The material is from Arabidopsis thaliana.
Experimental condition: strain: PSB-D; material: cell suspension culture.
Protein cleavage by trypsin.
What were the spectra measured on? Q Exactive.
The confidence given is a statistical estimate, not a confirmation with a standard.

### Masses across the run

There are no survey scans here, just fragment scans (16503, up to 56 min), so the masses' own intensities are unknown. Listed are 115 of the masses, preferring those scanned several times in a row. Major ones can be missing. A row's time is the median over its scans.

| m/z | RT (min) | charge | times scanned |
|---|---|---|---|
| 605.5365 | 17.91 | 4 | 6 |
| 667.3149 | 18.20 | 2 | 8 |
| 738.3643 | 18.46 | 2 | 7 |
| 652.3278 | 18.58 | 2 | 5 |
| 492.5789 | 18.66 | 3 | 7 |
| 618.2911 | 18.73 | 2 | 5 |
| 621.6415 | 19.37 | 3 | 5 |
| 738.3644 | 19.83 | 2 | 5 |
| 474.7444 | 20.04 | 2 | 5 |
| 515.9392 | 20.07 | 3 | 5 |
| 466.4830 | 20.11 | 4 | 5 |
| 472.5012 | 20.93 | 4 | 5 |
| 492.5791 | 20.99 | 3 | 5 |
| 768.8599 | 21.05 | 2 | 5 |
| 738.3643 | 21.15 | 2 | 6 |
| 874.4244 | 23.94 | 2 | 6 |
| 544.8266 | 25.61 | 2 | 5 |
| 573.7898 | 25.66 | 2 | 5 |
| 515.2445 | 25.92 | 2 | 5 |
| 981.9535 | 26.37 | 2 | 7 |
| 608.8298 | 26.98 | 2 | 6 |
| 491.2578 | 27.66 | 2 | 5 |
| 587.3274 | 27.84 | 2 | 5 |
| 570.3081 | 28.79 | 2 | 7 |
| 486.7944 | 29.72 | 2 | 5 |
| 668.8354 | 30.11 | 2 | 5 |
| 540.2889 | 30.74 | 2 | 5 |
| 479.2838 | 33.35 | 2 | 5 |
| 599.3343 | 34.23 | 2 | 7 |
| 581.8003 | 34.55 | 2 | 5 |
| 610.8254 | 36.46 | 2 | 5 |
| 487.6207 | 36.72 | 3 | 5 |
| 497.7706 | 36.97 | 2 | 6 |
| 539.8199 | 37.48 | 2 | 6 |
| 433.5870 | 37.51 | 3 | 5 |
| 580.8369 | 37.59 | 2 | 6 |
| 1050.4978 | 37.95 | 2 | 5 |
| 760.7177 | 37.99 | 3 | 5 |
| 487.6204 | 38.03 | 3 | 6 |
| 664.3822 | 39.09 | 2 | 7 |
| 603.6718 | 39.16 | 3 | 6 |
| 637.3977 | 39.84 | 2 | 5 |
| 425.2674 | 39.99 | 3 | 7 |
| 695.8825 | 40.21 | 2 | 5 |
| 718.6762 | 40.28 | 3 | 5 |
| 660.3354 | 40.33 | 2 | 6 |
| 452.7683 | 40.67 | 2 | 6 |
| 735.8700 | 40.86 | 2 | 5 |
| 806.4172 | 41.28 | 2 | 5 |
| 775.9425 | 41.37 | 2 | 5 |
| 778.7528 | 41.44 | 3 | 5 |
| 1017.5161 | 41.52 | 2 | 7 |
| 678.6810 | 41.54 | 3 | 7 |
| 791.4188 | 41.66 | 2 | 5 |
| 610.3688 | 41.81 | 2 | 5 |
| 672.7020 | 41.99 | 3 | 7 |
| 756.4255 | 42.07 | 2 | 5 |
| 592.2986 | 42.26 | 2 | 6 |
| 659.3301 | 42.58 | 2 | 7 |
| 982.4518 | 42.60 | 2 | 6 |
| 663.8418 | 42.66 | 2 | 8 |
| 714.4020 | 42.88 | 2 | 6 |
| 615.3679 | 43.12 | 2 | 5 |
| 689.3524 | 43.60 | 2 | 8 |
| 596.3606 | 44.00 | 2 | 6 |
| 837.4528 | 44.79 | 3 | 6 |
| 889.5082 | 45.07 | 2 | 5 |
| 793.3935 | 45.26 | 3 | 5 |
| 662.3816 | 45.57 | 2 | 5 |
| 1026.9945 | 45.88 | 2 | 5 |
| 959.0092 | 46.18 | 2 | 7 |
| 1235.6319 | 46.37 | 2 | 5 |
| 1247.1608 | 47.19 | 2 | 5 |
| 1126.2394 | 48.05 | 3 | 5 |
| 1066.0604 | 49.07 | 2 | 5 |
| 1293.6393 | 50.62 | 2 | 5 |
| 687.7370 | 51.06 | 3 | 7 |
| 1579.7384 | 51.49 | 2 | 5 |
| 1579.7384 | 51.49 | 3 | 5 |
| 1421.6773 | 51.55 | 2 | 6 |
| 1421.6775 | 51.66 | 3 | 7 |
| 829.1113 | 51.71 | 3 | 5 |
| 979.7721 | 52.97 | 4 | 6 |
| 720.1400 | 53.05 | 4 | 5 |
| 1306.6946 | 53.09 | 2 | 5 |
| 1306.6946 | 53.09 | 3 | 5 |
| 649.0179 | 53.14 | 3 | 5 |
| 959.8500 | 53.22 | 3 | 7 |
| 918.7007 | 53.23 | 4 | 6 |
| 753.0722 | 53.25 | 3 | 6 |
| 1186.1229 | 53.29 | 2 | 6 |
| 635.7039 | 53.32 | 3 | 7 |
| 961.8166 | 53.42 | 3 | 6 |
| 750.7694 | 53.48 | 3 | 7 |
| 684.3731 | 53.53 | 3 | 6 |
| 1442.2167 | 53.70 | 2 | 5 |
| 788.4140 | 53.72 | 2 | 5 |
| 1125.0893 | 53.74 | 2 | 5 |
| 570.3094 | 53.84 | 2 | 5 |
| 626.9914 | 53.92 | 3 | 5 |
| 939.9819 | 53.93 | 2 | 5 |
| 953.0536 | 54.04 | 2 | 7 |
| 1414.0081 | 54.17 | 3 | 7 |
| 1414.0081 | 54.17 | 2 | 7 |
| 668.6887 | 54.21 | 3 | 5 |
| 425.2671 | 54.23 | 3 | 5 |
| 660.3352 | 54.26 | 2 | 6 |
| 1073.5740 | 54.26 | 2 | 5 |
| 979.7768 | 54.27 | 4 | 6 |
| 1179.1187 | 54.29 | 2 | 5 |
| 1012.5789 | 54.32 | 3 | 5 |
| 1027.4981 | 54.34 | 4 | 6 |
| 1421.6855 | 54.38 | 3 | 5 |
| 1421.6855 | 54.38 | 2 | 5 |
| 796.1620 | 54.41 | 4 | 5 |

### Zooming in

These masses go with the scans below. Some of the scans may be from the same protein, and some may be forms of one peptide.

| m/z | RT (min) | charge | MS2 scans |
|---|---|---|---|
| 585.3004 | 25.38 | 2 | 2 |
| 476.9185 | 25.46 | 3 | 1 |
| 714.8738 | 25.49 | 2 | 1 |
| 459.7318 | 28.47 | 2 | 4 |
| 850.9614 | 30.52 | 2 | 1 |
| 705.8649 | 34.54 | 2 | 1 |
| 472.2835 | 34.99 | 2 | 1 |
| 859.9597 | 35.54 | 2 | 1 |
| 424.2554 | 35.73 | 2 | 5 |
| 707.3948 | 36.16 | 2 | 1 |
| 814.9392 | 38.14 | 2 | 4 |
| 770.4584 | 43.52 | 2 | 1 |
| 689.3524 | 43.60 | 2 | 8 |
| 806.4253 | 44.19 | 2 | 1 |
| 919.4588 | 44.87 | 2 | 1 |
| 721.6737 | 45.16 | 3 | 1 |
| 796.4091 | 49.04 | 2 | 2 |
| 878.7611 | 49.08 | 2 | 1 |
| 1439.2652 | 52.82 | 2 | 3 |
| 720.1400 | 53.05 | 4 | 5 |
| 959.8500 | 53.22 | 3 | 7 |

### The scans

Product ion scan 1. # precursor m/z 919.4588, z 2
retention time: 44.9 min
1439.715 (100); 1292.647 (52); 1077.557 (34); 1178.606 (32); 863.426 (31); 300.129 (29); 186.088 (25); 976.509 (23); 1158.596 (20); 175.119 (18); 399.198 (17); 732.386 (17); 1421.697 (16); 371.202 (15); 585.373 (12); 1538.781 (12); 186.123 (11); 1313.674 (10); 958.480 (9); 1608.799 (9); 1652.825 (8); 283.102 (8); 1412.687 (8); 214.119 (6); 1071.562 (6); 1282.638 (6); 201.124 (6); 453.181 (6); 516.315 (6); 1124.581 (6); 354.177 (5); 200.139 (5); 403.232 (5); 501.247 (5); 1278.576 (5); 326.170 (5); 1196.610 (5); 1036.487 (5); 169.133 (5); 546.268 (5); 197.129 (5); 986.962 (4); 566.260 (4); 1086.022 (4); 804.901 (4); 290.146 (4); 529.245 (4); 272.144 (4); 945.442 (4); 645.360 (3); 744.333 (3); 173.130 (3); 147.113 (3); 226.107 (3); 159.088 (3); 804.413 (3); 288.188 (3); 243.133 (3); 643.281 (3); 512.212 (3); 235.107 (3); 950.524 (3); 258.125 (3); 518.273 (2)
Ranking:
1. GQNVFNTTIMSEIIDR (confidence 99%)
Protein: hypothetical protein (AT9943_LOCUS9821, A0A7G2EET5)
Marked peaks:
ion	m/z
y1	175.119
y2	290.146
y3	403.232
y4	516.315
y5	645.360
y6	732.386
y7	863.426
y8	976.509
y9	1077.557
y10	1178.606
y11	1292.647
y12	1439.715
y13	1538.781
y14	1652.825
b2	186.088
b3	300.129
b4	399.198
b5	546.268
y12-H2O	1421.697
b3-NH3	283.102
b5-NH3	529.245
b6-NH3	643.281
b7-NH3	744.333
a4	371.202
a5	518.273
int(NV-CO)	186.123
int(NV)	214.119
int(EI)	243.133

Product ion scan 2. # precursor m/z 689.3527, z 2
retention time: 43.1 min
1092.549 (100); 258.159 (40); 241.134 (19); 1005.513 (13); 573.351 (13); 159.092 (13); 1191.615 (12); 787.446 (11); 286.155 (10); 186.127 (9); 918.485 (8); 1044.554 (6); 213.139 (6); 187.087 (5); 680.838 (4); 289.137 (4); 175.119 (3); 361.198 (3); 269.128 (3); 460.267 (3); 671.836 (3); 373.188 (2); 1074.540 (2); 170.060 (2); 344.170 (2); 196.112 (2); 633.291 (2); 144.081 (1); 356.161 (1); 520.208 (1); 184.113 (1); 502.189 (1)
Ranking:
1. WVSSMVDIVWR (confidence 99%)
Protein: Protein TPLATE (TPLATE, F4J8D3)
Marked peaks:
ion	m/z
y1	175.119
y2	361.198
y3	460.267
y4	573.351
y6	787.446
y7	918.485
y8	1005.513
y9	1092.549
y10	1191.615
b2	286.155
b3	373.188
y2-NH3	344.170
y9-H2O	1074.540
a2	258.159
precursor-NH3 2+	680.838
W immonium	159.092

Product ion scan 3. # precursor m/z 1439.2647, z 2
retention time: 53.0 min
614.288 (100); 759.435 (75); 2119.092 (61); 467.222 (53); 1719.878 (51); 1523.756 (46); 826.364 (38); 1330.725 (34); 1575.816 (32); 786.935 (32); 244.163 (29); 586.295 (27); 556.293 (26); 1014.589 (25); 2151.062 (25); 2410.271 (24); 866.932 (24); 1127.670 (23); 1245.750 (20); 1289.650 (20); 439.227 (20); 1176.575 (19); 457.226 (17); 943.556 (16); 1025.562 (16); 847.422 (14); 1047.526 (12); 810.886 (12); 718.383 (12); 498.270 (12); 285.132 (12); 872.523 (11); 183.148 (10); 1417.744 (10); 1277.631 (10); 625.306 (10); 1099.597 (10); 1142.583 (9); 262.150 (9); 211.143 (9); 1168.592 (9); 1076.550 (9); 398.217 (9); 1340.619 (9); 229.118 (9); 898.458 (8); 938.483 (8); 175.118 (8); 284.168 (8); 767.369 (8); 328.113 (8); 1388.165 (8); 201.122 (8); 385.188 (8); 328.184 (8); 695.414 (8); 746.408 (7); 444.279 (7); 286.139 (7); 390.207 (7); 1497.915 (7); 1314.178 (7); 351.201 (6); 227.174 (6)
Ranking:
1. TDLHFPDPDVTAAAVSILAALPAFSLPK (confidence 90%)
Protein: Protein TPLATE (TPLATE, F4J8D3)
Marked peaks:
ion	m/z
y2	244.163
y4	444.279
y7	759.435
y8	872.523
y9	943.556
y10	1014.589
y11	1127.670
b4	467.222
b5	614.288
b7	826.364
b21	2119.092
b17-H2O 2+	866.932
a4	439.227
a5	586.295
int(DPD)	328.113
int(LHF)	398.217

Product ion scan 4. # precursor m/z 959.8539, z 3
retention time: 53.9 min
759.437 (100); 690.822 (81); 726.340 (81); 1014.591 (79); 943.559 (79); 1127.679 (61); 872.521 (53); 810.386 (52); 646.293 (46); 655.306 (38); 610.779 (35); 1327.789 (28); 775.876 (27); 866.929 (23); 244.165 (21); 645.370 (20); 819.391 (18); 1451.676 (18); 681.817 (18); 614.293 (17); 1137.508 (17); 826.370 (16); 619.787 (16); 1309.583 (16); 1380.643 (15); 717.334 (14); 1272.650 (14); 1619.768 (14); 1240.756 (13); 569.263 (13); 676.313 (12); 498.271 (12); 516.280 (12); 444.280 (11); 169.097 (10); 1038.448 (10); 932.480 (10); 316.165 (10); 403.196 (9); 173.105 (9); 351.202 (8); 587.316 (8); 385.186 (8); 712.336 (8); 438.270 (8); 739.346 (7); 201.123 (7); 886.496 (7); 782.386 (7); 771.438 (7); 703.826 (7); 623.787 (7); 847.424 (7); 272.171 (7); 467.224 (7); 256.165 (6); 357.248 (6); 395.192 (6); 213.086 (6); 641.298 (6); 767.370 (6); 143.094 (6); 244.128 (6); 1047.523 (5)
Same neutral mass as scan 3, at another charge. Recurring here: scan 3's b7, y2, y4, y7, y8, y9, y10 and y11.
Ranking:
1. TDLHFPDPDVTAAAVSILAALPAFSLPK (confidence 99%)
Protein: Protein TPLATE (TPLATE, F4J8D3)
Marked peaks:
ion	m/z
y2	244.165
y3	357.248
y4	444.280
y7	759.437
y8	872.521
y9	943.559
y10	1014.591
y11	1127.679
y12	1240.756
y13	1327.789
b4	467.224
b5	614.293
b7	826.370
b9	1038.448
b10	1137.508
b10 2+	569.263
b11 2+	619.787
b12 2+	655.306
b13	1380.643
b13 2+	690.822
b14	1451.676
b14 2+	726.340
b15 2+	775.876
b16 2+	819.391
b18 2+	932.480
b11-H2O 2+	610.779
b12-H2O 2+	646.293
b13-H2O 2+	681.817
b14-H2O 2+	717.334
b16-H2O	1619.768
b16-H2O 2+	810.386
b17-H2O 2+	866.929
int(PA)	169.097
int(VT)	201.123
int(PD)	213.086
int(TAA)	244.128
int(LAA)	256.165
int(PAF)	316.165
int(PAFS)	403.196
int(PAFSL)	516.280

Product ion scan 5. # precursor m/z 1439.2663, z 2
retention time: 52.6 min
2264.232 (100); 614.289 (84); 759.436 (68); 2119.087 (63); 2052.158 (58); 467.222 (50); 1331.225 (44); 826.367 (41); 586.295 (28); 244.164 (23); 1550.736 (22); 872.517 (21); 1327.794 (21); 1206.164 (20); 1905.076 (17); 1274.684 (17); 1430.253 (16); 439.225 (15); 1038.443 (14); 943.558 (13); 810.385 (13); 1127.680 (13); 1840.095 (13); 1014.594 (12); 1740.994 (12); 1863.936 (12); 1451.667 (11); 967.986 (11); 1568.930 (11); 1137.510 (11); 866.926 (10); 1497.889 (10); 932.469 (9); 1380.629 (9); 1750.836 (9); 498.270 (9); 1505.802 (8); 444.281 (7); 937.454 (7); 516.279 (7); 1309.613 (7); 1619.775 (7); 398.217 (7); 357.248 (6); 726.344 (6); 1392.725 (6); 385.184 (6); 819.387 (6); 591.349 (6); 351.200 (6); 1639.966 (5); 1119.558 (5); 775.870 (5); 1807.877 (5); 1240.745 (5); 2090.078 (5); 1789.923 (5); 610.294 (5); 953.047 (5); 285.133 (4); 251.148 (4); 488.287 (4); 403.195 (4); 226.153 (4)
The same precursor as scan 3 and at about the same time. Shared peaks include scan 3's b21, y2, y4, y7, y8, y9, y10 and y11.
Ranking:
1. TDLHFPDPDVTAAAVSILAALPAFSLPK (confidence 99%)
Protein: Protein TPLATE (TPLATE, F4J8D3)
Marked peaks:
ion	m/z
y2	244.164
y3	357.248
y4	444.281
y5	591.349
y7	759.436
y8	872.517
y9	943.558
y10	1014.594
y11	1127.680
y12	1240.745
y13	1327.794
y15	1497.889
y16	1568.930
y17	1639.966
y18	1740.994
y19	1840.095
y21	2052.158
y23	2264.232
y24 2+	1206.164
y25 2+	1274.684
y26 2+	1331.225
b4	467.222
b5	614.289
b7	826.367
b9	1038.443
b10	1137.510
b12	1309.613
b13	1380.629
b14	1451.667
b14 2+	726.344
b15	1550.736
b15 2+	775.870
b16 2+	819.387
b17	1750.836
b18	1863.936
b18 2+	932.469
b19 2+	967.986
b21	2119.087
y2-H2O	226.153
b16-H2O	1619.775
b16-H2O 2+	810.385
b17-H2O 2+	866.926
a4	439.225
a5	586.295
precursor-H2O 2+	1430.253
int(LH)	251.148
int(HF)	285.133
int(LHF)	398.217
int(PAFS)	403.195
int(PAFSL)	516.279

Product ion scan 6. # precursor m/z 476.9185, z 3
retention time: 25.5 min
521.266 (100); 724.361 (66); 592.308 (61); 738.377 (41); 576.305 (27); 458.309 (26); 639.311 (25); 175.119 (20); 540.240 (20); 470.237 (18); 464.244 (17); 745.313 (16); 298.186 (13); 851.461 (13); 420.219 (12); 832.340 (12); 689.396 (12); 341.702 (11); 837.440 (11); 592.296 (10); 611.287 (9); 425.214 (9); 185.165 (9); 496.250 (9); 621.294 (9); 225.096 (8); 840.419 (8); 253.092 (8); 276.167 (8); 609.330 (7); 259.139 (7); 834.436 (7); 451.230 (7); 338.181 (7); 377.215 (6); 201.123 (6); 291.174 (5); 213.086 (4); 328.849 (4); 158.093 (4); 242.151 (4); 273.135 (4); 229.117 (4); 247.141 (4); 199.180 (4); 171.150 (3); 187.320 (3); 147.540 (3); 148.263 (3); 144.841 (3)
Ranking:
1. LSHSALDLAGSTTR (confidence 99%)
Protein: hypothetical protein (AT9943_LOCUS9821, A0A7G2EET5)
Marked peaks:
ion	m/z
y1	175.119
y2	276.167
y3	377.215
y4	464.244
y5	521.266
y6	592.308
b2	201.123
b3	338.181
b4	425.214
b5	496.250
b6	609.330
b7	724.361
b8	837.440
y1-NH3	158.093
y2-NH3	259.139
int(SH)	225.096
int(LD)	229.117
int(LAG)	242.151
Apparently also in the isolation window: STVHDVVLVGGSTR (3+, m/z 476.26): y4 420.219, b5 540.240, y6 576.305, b6 639.311, y7 689.396, b7 738.377, b8 851.461

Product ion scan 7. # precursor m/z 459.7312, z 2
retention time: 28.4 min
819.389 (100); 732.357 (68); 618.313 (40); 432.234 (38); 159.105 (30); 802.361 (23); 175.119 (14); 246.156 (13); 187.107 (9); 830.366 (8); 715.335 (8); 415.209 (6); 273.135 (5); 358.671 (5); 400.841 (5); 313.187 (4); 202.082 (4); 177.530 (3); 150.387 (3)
Ranking:
1. VSNWWAR (confidence 99%)
Protein: Protein TPLATE (TPLATE, F4J8D3)
Marked peaks:
ion	m/z
y1	175.119
y2	246.156
y3	432.234
y4	618.313
y5	732.357
y6	819.389
b2	187.107
y3-NH3	415.209
y5-NH3	715.335
y6-NH3	802.361
int(SN)	202.082

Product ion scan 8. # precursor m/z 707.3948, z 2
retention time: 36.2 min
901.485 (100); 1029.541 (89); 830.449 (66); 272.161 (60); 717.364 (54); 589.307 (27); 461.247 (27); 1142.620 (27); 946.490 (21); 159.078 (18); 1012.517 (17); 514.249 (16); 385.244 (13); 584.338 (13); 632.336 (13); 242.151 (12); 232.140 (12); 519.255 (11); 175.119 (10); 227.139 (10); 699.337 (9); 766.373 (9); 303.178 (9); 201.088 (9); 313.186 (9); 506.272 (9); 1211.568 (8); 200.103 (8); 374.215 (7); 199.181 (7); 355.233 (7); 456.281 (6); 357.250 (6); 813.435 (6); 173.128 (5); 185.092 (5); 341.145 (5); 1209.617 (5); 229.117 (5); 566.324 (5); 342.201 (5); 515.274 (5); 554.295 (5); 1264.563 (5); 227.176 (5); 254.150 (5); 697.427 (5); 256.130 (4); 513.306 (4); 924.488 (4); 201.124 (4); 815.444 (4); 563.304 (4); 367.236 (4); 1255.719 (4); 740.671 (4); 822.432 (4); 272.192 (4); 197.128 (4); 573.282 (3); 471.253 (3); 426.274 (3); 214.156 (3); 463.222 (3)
Ranking:
1. SALLQALQQSAAGR (confidence 99%)
Protein: Protein TPLATE (TPLATE, F4J8D3)
Marked peaks:
ion	m/z
y1	175.119
y2	232.140
y3	303.178
y4	374.215
y5	461.247
y6	589.307
y7	717.364
y8	830.449
y9	901.485
y10	1029.541
y10 2+	515.274
y11	1142.620
y12	1255.719
b2	159.078
b3	272.161
b4	385.244
b5	513.306
b6	584.338
b7	697.427
y8-NH3	813.435
y10-NH3	1012.517
y10-H2O 2+	506.272
y11-NH3 2+	563.304
b3-H2O	254.150
b4-H2O	367.236
b6-H2O	566.324
a4	357.250
int(LL-CO)	199.181
int(QA)	200.103
int(LQ-CO)	214.156
int(LL)	227.176
int(LQ)	242.151
int(LQA)	313.186
int(LLQ)	355.233
int(ALLQ)	426.274

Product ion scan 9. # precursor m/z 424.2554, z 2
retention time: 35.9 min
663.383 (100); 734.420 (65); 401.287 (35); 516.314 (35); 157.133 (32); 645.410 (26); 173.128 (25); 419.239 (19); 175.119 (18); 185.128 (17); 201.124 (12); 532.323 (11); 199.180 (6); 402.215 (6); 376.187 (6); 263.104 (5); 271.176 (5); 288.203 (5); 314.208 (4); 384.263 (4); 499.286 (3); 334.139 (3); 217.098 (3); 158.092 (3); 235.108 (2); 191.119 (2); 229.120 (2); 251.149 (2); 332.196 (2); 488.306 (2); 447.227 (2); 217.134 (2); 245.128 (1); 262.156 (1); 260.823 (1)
Ranking:
1. LAFDLIR (confidence 99%)
Protein: Protein TPLATE (TPLATE, F4J8D3)
Marked peaks:
ion	m/z
y1	175.119
y2	288.203
y3	401.287
y4	516.314
y5	663.383
y6	734.420
b2	185.128
b3	332.196
b4	447.227
y1-NH3	158.092
y2-NH3	271.176
y3-NH3	384.263
y4-NH3	499.286
a2	157.133
int(DL-CO)	201.124
int(DL)	229.120
int(FD-CO)	235.108
int(FD)	263.104
int(AFD)	334.139
int(FDL)	376.187

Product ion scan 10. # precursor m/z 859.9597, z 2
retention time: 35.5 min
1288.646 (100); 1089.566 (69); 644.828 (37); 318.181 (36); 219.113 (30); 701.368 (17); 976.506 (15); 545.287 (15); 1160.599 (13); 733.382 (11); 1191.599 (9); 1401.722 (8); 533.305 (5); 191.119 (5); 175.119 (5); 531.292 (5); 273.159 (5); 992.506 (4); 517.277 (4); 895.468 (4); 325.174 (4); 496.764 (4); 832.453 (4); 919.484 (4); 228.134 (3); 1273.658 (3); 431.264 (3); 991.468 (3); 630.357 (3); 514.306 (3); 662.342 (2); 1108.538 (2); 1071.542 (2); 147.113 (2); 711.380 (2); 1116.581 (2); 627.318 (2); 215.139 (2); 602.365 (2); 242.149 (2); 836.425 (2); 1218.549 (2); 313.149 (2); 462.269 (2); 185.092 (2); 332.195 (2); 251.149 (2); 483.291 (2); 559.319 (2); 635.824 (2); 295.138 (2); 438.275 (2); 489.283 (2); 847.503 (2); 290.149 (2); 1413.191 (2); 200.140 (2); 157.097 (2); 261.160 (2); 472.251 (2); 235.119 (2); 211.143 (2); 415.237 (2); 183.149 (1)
Ranking:
1. AFVLPSQGSVAEASLSR (confidence 99%)
Protein: Sec1 family domain-containing protein MIP3 (MIP3, F4IP69)
Marked peaks:
ion	m/z
y1	175.119
y4	462.269
y5	533.305
y6	662.342
y7	733.382
y8	832.453
y9	919.484
y10	976.506
y12	1191.599
y13	1288.646
y13 2+	644.828
y14	1401.722
y14 2+	701.368
b2	219.113
b3	318.181
b4	431.264
y13-H2O 2+	635.824
a2	191.119
int(PS-CO)	157.097
int(LP-CO)	183.149
int(PS)	185.092
int(LP)	211.143
int(PSQ-H2O)	295.138
int(PSQ)	313.149

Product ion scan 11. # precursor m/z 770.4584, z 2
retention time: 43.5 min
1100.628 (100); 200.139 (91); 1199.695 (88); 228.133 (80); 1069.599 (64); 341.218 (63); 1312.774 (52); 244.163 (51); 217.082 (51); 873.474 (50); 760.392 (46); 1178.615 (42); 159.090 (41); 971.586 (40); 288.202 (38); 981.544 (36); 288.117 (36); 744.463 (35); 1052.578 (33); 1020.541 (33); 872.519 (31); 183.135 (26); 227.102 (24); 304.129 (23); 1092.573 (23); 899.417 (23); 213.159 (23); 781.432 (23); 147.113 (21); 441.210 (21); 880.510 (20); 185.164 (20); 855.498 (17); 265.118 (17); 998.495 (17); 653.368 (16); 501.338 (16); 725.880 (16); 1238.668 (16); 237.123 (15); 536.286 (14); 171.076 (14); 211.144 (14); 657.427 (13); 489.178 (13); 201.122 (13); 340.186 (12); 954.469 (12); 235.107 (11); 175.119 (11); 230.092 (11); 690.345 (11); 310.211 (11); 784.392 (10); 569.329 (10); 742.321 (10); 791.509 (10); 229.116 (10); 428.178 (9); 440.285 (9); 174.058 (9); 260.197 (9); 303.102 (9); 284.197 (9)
Ranking:
1. NILVEVQSGVQLLK (confidence 99%)
Protein: hypothetical protein (AT9943_LOCUS9821, A0A7G2EET5)
Marked peaks:
ion	m/z
y1	147.113
y2	260.197
y4	501.338
y6	657.427
y7	744.463
y8	872.519
y9	971.586
y10	1100.628
y11	1199.695
y12	1312.774
b2	228.133
b3	341.218
b4	440.285
b5	569.329
y8-NH3	855.498
a2	200.139

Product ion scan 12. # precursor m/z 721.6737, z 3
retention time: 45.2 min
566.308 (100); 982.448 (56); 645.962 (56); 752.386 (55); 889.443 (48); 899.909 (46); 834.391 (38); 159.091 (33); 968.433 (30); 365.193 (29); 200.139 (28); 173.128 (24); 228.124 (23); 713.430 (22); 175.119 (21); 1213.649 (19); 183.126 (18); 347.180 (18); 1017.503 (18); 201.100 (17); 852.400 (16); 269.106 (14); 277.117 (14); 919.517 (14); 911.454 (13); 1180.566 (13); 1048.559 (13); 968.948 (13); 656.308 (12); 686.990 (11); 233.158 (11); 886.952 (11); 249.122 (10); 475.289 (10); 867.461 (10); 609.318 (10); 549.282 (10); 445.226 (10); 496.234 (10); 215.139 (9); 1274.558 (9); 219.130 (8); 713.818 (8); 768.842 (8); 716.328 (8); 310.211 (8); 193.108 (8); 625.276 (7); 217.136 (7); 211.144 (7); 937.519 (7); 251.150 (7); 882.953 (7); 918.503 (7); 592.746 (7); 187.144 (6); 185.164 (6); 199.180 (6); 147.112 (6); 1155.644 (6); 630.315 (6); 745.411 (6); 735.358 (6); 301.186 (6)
Ranking:
1. NLHMLQDMYQHWPFFR (confidence 99%)
Protein: Phosphoenolpyruvate carboxylase 1 (PPC1, Q9MAH0)
Marked peaks:
ion	m/z
y1	175.119
y4	566.308
y5	752.386
y6	889.443
y6 2+	445.226
y7	1017.503
y8	1180.566
y9 2+	656.308
y10 2+	713.818
y12 2+	834.391
y13 2+	899.909
y14 2+	968.433
y14 3+	645.962
b3	365.193
b4	496.234
b5	609.318
b7	852.400
b10	1274.558
y4-NH3	549.282
y5-NH3	735.358
y11-H2O 2+	768.842
b3-H2O	347.180
a2	200.139
int(LH)	251.150
int(HM)	269.106
W immonium	159.091

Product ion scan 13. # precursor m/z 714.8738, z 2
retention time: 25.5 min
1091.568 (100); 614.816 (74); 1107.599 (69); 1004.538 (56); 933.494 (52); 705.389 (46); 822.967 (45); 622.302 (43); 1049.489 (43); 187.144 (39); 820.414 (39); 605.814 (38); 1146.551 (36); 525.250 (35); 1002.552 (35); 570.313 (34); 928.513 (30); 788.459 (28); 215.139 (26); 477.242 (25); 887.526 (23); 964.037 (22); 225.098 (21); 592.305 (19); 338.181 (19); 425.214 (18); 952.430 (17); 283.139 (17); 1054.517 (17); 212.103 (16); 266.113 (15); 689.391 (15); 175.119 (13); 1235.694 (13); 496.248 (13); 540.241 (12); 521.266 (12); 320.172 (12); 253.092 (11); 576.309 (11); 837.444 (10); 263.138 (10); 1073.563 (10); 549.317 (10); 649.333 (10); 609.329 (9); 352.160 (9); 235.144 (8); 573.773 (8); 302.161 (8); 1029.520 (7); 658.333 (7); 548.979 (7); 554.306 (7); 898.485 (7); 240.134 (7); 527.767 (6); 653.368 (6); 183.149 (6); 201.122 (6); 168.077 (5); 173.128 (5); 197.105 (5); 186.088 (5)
Same neutral mass as scan 6, in a different charge state and at about the same time. Shared peaks include that scan's b3, b4, b5, b6, b8, y1, y5 and y6.
Ranking:
1. LSHSALDLAGSTTR (confidence 99%)
Protein: hypothetical protein (AT9943_LOCUS9821, A0A7G2EET5)
Marked peaks:
ion	m/z
y1	175.119
y5	521.266
y6	592.305
y7	705.389
y8	820.414
y9	933.494
y10	1004.538
y11	1091.568
y12 2+	614.816
y13 2+	658.333
b2	201.122
b3	338.181
b4	425.214
b5	496.248
b6	609.329
b8	837.444
y11-H2O	1073.563
y12-H2O 2+	605.814
y13-H2O 2+	649.333
b3-H2O	320.172
a2	173.128
int(SH-CO)	197.105
int(SH)	225.098
Apparently also in the isolation window: STVHDVVLVGGSTR (2+, m/z 713.88): y5 477.242, b5 540.241, y6 576.309, y7 689.391, y8 788.459, y9 887.526, y10 1002.552

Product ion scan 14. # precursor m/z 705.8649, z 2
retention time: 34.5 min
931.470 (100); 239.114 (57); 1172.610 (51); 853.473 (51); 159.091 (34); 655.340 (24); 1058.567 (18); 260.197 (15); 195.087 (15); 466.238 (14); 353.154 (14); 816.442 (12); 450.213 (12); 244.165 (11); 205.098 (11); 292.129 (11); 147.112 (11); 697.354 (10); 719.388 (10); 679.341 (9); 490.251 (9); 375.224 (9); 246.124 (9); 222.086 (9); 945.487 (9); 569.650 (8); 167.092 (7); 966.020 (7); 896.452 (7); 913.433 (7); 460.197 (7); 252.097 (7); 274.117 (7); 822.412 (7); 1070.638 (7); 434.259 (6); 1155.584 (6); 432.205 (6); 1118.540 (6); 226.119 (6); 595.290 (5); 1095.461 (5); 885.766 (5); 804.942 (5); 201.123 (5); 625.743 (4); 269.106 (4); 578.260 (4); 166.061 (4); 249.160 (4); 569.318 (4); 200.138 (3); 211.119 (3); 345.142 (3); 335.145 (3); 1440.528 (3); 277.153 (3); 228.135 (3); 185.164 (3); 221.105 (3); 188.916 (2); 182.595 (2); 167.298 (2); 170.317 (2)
Ranking:
1. THNLENLVDDLK (confidence 99%)
Protein: hypothetical protein (AT9943_LOCUS9821, A0A7G2EET5)
Marked peaks:
ion	m/z
y1	147.112
y2	260.197
y3	375.224
y4	490.251
y7	816.442
y8	945.487
y9	1058.567
y10	1172.610
y11 2+	655.340
b2	239.114
b3	353.154
b4	466.238
b5	595.290
b7	822.412
y10-NH3	1155.584
b2-H2O	221.105
b3-H2O	335.145
b5-NH3	578.260
a2	211.119
precursor-NH3 2+	697.354
Apparently also in the isolation window: FGSWPDGLDSTVK (2+, m/z 704.84): b2 205.098, b3 292.129, y4 434.259, y7 719.388, y9 931.470

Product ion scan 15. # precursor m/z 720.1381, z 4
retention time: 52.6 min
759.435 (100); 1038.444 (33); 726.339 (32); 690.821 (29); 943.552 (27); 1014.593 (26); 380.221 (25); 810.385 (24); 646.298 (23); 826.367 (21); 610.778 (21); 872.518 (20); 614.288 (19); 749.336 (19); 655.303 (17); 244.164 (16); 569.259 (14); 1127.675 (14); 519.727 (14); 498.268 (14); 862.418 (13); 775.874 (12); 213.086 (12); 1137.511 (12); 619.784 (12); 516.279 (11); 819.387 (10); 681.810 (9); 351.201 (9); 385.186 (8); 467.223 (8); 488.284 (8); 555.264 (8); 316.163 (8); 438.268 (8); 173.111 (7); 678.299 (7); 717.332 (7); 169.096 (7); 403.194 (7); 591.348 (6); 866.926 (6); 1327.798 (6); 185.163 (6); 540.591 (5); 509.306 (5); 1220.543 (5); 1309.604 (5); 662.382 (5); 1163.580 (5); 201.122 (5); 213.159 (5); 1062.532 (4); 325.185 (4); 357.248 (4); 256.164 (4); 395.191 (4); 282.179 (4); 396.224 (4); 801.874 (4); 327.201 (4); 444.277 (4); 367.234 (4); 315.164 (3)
The same neutral mass as scan 5, at another charge and at about the same time. Shared peaks include scan 5's y4, y5, y7, y8, y9, y10, y11 and y13.
Ranking:
1. TDLHFPDPDVTAAAVSILAALPAFSLPK (confidence 99%)
Protein: Protein TPLATE (TPLATE, F4J8D3)
Marked peaks:
ion	m/z
y2	244.164
y3	357.248
y4	444.277
y5	591.348
y6	662.382
y7	759.435
y7 2+	380.221
y8	872.518
y9	943.552
y10	1014.593
y11	1127.675
y13	1327.798
b4	467.223
b5	614.288
b7	826.367
b9	1038.444
b9 2+	519.727
b10	1137.511
b10 2+	569.259
b11 2+	619.784
b12	1309.604
b12 2+	655.303
b13 2+	690.821
b14 2+	726.339
b15 2+	775.874
b16 2+	819.387
b11-H2O	1220.543
b11-H2O 2+	610.778
b12-H2O 2+	646.298
b13-H2O 2+	681.810
b14-H2O 2+	717.332
b16-H2O 2+	810.385
b17-H2O 2+	866.926
int(PA)	169.096
int(VT)	201.122
int(PD)	213.086
int(LAA)	256.164
int(ALP)	282.179
int(TAAA)	315.164
int(PAF)	316.163
int(PAFS)	403.194
int(PAFSL)	516.279

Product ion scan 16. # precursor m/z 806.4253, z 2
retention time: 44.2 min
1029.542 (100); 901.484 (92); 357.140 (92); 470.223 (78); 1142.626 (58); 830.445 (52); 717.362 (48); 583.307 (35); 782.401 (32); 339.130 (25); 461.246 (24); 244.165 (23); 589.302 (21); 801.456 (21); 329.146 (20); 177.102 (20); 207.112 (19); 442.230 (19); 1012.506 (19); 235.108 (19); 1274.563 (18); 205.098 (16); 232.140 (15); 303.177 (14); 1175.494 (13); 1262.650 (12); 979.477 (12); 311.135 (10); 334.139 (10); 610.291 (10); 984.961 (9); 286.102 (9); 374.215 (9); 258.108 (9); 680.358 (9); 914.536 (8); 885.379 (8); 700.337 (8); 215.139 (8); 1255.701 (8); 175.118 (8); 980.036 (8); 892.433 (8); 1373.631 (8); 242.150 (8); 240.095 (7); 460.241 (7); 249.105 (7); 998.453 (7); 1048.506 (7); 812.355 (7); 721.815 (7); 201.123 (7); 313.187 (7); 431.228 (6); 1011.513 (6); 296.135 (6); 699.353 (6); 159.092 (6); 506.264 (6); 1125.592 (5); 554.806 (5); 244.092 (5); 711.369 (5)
Compared with scan 8, this peptide measures about 198.06 Da heavier. Recurring here: scan 8's y5, y6, y7, y8, y9, y10, y11 and y12. Shifted by that mass: that scan's b2 to 357.140 (b4 here), b3 to 470.223 (b5 here), b4 to 583.307 (b6 here), b5 to 711.369 (b7 here), b6 to 782.401 (b8 here).
Ranking:
1. (-17.03)-QSSALLQALQQSAAGR (confidence 99%)
Protein: Protein TPLATE (TPLATE, F4J8D3)
Marked peaks:
ion	m/z
y1	175.118
y2	232.140
y3	303.177
y4	374.215
y5	461.246
y6	589.302
y7	717.362
y8	830.445
y9	901.484
y10	1029.542
y11	1142.626
y12	1255.701
b3	286.102
b4	357.140
b5	470.223
b6	583.307
b7	711.369
b8	782.401
y7-H2O	699.353
y7-NH3	700.337
y10-NH3	1012.506
y10-H2O 2+	506.264
y11-NH3	1125.592
b4-H2O	339.130
a3	258.108
a4	329.146
a5	442.230
int(LQ)	242.150
int(LQA)	313.187

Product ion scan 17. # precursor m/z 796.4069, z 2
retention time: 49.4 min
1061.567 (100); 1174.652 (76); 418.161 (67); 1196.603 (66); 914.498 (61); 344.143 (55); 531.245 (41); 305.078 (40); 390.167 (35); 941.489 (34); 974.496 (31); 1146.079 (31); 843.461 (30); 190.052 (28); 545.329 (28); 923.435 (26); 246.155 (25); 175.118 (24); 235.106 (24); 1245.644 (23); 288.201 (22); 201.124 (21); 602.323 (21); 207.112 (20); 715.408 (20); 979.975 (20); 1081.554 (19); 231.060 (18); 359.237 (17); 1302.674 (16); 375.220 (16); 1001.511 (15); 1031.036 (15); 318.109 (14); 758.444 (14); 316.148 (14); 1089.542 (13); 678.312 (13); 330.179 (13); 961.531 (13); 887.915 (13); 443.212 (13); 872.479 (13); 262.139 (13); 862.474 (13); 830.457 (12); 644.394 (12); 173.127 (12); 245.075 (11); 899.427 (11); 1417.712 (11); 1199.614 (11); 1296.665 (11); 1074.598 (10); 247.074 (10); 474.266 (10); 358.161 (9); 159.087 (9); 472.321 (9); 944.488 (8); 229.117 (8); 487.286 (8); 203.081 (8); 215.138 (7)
Ranking:
1. (+42.01)-M(+15.99)DILFAQIQADLR (confidence 99%)
Protein: Protein TPLATE (TPLATE, F4J8D3)
Marked peaks:
ion	m/z
y1	175.118
y2	288.201
y4	474.266
y5	602.323
y6	715.408
y7	843.461
y8	914.498
y9	1061.567
y10	1174.652
b1	190.052
b2	305.078
b3	418.161
b4	531.245
b5	678.312
a3	390.167
int(DI-CO)	201.124
int(DI)	229.117

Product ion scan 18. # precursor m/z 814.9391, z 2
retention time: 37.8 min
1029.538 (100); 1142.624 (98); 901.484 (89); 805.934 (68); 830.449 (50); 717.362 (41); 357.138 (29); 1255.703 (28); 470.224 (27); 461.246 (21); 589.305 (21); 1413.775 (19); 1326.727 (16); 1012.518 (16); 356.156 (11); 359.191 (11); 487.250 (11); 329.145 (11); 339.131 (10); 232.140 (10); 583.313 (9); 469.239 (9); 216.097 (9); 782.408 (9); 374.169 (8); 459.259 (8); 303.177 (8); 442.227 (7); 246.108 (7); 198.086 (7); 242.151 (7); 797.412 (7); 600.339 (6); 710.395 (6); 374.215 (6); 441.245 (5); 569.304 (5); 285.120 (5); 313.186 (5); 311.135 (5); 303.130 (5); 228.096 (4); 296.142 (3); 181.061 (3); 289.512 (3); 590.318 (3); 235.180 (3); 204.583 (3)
Against scan 16, the neutral mass is about 17.03 Da heavier. The peaks in common include that scan's y5, y6, y7, y8, y9, y10, y11 and y12. Shifted by that mass: that scan's b3 to 303.130, b4 to 374.169, b5 to 487.250, b6 to 600.339.
Ranking:
1. QSSALLQALQQSAAGR (confidence 99%)
Protein: Protein TPLATE (TPLATE, F4J8D3)
Marked peaks:
ion	m/z
y2	232.140
y3	303.177
y4	374.215
y5	461.246
y6	589.305
y7	717.362
y8	830.449
y9	901.484
y10	1029.538
y11	1142.624
y12	1255.703
y14	1413.775
b2	216.097
b3	303.130
b4	374.169
b5	487.250
b6	600.339
y10-NH3	1012.518
b2-H2O	198.086
b3-H2O	285.120
b4-H2O	356.156
b4-NH3	357.138
b5-H2O	469.239
b5-NH3	470.224
b6-NH3	583.313
b7-H2O	710.395
b8-NH3	782.408
precursor-H2O 2+	805.934
int(SSA-H2O)	228.096
int(LQ)	242.151
int(SSA)	246.108
int(LQA)	313.186
int(SSAL)	359.191
int(QALQ)	441.245

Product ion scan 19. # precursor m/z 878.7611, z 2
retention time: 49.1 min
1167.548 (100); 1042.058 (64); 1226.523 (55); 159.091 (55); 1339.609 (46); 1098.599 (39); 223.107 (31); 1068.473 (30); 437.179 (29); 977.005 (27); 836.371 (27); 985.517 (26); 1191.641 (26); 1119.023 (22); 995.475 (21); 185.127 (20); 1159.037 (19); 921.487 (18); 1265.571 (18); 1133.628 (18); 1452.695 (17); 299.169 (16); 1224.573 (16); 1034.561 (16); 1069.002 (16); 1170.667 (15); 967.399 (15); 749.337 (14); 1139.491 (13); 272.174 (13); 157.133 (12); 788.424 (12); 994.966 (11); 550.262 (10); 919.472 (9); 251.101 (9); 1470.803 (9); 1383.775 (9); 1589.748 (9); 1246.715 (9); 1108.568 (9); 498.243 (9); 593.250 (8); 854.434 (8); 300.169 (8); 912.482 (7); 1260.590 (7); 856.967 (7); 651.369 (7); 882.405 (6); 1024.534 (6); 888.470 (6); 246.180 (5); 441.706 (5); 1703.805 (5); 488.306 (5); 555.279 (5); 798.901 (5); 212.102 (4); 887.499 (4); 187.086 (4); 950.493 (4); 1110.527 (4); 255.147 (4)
Ranking: unidentified

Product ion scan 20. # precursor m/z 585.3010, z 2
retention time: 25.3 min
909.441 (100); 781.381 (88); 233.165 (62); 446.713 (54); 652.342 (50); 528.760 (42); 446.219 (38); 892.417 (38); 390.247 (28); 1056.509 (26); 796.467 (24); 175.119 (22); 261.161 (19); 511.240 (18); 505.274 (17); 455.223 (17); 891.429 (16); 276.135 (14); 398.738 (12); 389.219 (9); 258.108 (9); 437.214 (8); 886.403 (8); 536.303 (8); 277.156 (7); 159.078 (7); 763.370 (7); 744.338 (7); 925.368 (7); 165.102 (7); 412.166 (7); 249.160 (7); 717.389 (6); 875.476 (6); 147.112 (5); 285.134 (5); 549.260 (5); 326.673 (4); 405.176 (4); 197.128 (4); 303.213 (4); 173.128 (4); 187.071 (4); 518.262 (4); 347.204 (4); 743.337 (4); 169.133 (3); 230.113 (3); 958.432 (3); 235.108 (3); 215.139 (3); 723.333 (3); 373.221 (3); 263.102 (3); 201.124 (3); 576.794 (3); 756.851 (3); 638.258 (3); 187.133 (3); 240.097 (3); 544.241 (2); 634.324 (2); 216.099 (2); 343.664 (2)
Ranking:
1. LFQEFDSKR (confidence 99%)
Protein: Protein TPLATE (TPLATE, F4J8D3)
Marked peaks:
ion	m/z
y1	175.119
y2	303.213
y3	390.247
y4	505.274
y5	652.342
y5 2+	326.673
y6	781.381
y7	909.441
y7 2+	455.223
y8	1056.509
y8 2+	528.760
b2	261.161
b3	389.219
b4	518.262
y3-NH3	373.221
y5-H2O	634.324
y6-H2O	763.370
y7-H2O	891.429
y7-NH3	892.417
y7-H2O 2+	446.219
y7-NH3 2+	446.713
a2	233.165
precursor-NH3 2+	576.794
int(QE-CO)	230.113
int(FD-CO)	235.108
int(QE-H2O)	240.097
int(QE)	258.108
int(FD)	263.102
int(FQ)	276.135
int(FQE)	405.176

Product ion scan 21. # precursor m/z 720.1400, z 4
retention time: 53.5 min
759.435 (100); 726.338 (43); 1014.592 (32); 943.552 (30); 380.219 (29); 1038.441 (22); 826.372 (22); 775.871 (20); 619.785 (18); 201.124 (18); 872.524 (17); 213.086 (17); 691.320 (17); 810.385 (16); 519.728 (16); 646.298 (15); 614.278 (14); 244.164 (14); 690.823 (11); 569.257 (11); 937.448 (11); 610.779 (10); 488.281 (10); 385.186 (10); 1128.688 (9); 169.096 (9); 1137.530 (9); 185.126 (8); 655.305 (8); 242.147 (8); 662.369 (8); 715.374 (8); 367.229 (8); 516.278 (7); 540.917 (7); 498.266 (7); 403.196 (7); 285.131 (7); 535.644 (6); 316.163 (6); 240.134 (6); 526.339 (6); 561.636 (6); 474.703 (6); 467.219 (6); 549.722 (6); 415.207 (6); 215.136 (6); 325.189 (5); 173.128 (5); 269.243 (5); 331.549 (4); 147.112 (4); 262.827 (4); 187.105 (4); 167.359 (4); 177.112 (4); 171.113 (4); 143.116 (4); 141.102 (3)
The same precursor as scan 15. Recurring here: scan 15's b15 2+, y2, y6, y7, y7 2+, y8, y9 and y10.
Ranking:
1. TDLHFPDPDVTAAAVSILAALPAFSLPK (confidence 99%)
Protein: Protein TPLATE (TPLATE, F4J8D3)
Marked peaks:
ion	m/z
y1	147.112
y2	244.164
y6	662.369
y7	759.435
y7 2+	380.219
y8	872.524
y9	943.552
y10	1014.592
b4	467.219
b5	614.278
b7	826.372
b9	1038.441
b9 2+	519.728
b10	1137.530
b10 2+	569.257
b11 2+	619.785
b12 2+	655.305
b13 2+	690.823
b14 2+	726.338
b15 2+	775.871
b11-H2O 2+	610.779
b12-H2O 2+	646.298
b16-H2O 2+	810.385
int(PA-CO)	141.102
int(AV-CO)	143.116
int(PA)	169.096
int(AV)	171.113
int(VT-CO)	173.128
int(LA)	185.126
int(VS)	187.105
int(VT)	201.124
int(PD)	213.086
int(AAV)	242.147
int(HF)	285.131
int(PAF)	316.163
int(PAFS)	403.196
int(PAFSL)	516.278
b13 2+ M+1	691.320

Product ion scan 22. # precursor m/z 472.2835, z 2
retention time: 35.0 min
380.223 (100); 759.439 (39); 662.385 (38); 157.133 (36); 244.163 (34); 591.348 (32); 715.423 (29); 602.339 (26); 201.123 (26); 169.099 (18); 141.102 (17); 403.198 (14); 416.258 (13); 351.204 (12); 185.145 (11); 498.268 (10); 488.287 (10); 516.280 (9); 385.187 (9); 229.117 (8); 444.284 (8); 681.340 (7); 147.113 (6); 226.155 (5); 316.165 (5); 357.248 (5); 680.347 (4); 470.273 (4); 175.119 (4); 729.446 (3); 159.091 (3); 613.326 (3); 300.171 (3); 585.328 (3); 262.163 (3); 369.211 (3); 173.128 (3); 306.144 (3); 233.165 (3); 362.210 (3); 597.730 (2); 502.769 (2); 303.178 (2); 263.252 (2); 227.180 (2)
Against scan 3, this peptide measures about 1933.96 Da lighter. Recurring here: scan 3's y2, y4 and y7.
Ranking:
1. ALPAFSLPK (confidence 99%)
Protein: Protein TPLATE (TPLATE, F4J8D3)
Marked peaks:
ion	m/z
y1	147.113
y2	244.163
y3	357.248
y4	444.284
y5	591.348
y6	662.385
y7	759.439
y7 2+	380.223
y2-H2O	226.155
a2	157.133
int(SL-CO)	173.128
int(SL)	201.123
int(AFS)	306.144
int(PAF)	316.165
int(PAFS)	403.198
int(PAFSL)	516.280

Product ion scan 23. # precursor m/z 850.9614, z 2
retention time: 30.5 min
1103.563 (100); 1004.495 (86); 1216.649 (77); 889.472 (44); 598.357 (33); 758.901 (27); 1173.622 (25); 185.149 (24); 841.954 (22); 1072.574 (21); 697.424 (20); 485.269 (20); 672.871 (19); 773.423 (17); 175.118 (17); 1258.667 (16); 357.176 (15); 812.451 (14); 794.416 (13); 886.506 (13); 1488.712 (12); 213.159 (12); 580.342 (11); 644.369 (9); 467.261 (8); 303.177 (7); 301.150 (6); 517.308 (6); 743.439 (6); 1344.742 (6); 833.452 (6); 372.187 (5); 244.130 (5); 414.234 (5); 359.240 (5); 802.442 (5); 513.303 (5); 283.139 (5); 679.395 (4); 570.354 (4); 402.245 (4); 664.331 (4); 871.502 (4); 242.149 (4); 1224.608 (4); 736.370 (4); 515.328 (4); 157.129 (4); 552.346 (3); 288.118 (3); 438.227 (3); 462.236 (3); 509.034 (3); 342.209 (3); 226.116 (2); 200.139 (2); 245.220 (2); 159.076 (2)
Ranking:
1. LAGDKLVDSENSLAIR (confidence 99%)
Protein: Protein TPLATE (TPLATE, F4J8D3)
Marked peaks:
ion	m/z
y1	175.118
y3	359.240
y7	802.442
y8	889.472
y9	1004.495
y10	1103.563
y11	1216.649
y12	1344.742
y12 2+	672.871
y14 2+	758.901
y15 2+	794.416
b3	242.149
b4	357.176
b5	485.269
b6	598.357
b7	697.424
b8	812.451
y3-NH3	342.209
b5-H2O	467.261
b6-H2O	580.342
precursor-H2O 2+	841.954
int(DK)	244.130
int(GDK)	301.150
int(AGDK)	372.187
int(GDKL)	414.234
Apparently also in the isolation window: VLEGETGEIQQTIQR (2+, m/z 850.94): b2 213.159, y2 303.177, y4 517.308, y6 773.423, y7 886.506, y9 1072.574, y10 1173.622

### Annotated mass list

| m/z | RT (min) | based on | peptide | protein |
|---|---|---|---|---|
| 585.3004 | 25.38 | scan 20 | LFQEFDSKR | TPLATE |
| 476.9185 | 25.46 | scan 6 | LSHSALDLAGSTTR | hypothetical protein (A0A7G2EET5) |
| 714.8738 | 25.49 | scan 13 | LSHSALDLAGSTTR | hypothetical protein (A0A7G2EET5) |
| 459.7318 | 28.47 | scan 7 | VSNWWAR | TPLATE |
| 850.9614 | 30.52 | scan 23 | LAGDKLVDSENSLAIR | TPLATE |
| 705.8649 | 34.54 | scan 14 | THNLENLVDDLK | hypothetical protein (A0A7G2EET5) |
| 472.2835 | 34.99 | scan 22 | ALPAFSLPK | TPLATE |
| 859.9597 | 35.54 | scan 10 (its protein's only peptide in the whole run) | AFVLPSQGSVAEASLSR | MIP3 (rests on one peptide) |
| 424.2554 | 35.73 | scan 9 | LAFDLIR | TPLATE |
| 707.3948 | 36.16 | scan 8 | SALLQALQQSAAGR | TPLATE |
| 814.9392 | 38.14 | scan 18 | QSSALLQALQQSAAGR | TPLATE |
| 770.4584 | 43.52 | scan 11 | NILVEVQSGVQLLK | hypothetical protein (A0A7G2EET5) |
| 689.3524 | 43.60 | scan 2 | WVSSMVDIVWR | TPLATE |
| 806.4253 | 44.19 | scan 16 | (-17.03)-QSSALLQALQQSAAGR | TPLATE |
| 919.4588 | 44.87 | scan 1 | GQNVFNTTIMSEIIDR | hypothetical protein (A0A7G2EET5) |
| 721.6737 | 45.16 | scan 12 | NLHMLQDMYQHWPFFR | PPC1 |
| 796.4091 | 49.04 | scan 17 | (+42.01)-M(+15.99)DILFAQIQADLR | TPLATE |
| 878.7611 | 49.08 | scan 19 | no label | - |
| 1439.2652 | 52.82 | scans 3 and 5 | TDLHFPDPDVTAAAVSILAALPAFSLPK | TPLATE |
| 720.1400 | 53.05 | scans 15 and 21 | TDLHFPDPDVTAAAVSILAALPAFSLPK | TPLATE |
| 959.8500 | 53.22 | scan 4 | TDLHFPDPDVTAAAVSILAALPAFSLPK | TPLATE |

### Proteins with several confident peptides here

- Scans 1, 6, 11, 13 and 14: 4 peptides of hypothetical protein (AT9943_LOCUS9821, A0A7G2EET5). These scans cover residues 127-140, 176-191, 218-229 and 248-261 of its 563 residues.
- Scans 2, 3, 4, 5, 7, 8, 9, 15, 16, 17, 18, 20, 21, 22 and 23: 10 peptides of Protein TPLATE (TPLATE, F4J8D3). These scans cover residues 1-13, 20-35, 60-66, 84-111, 162-168, 191-199, 203-218 and 221-231 of its 1176 residues.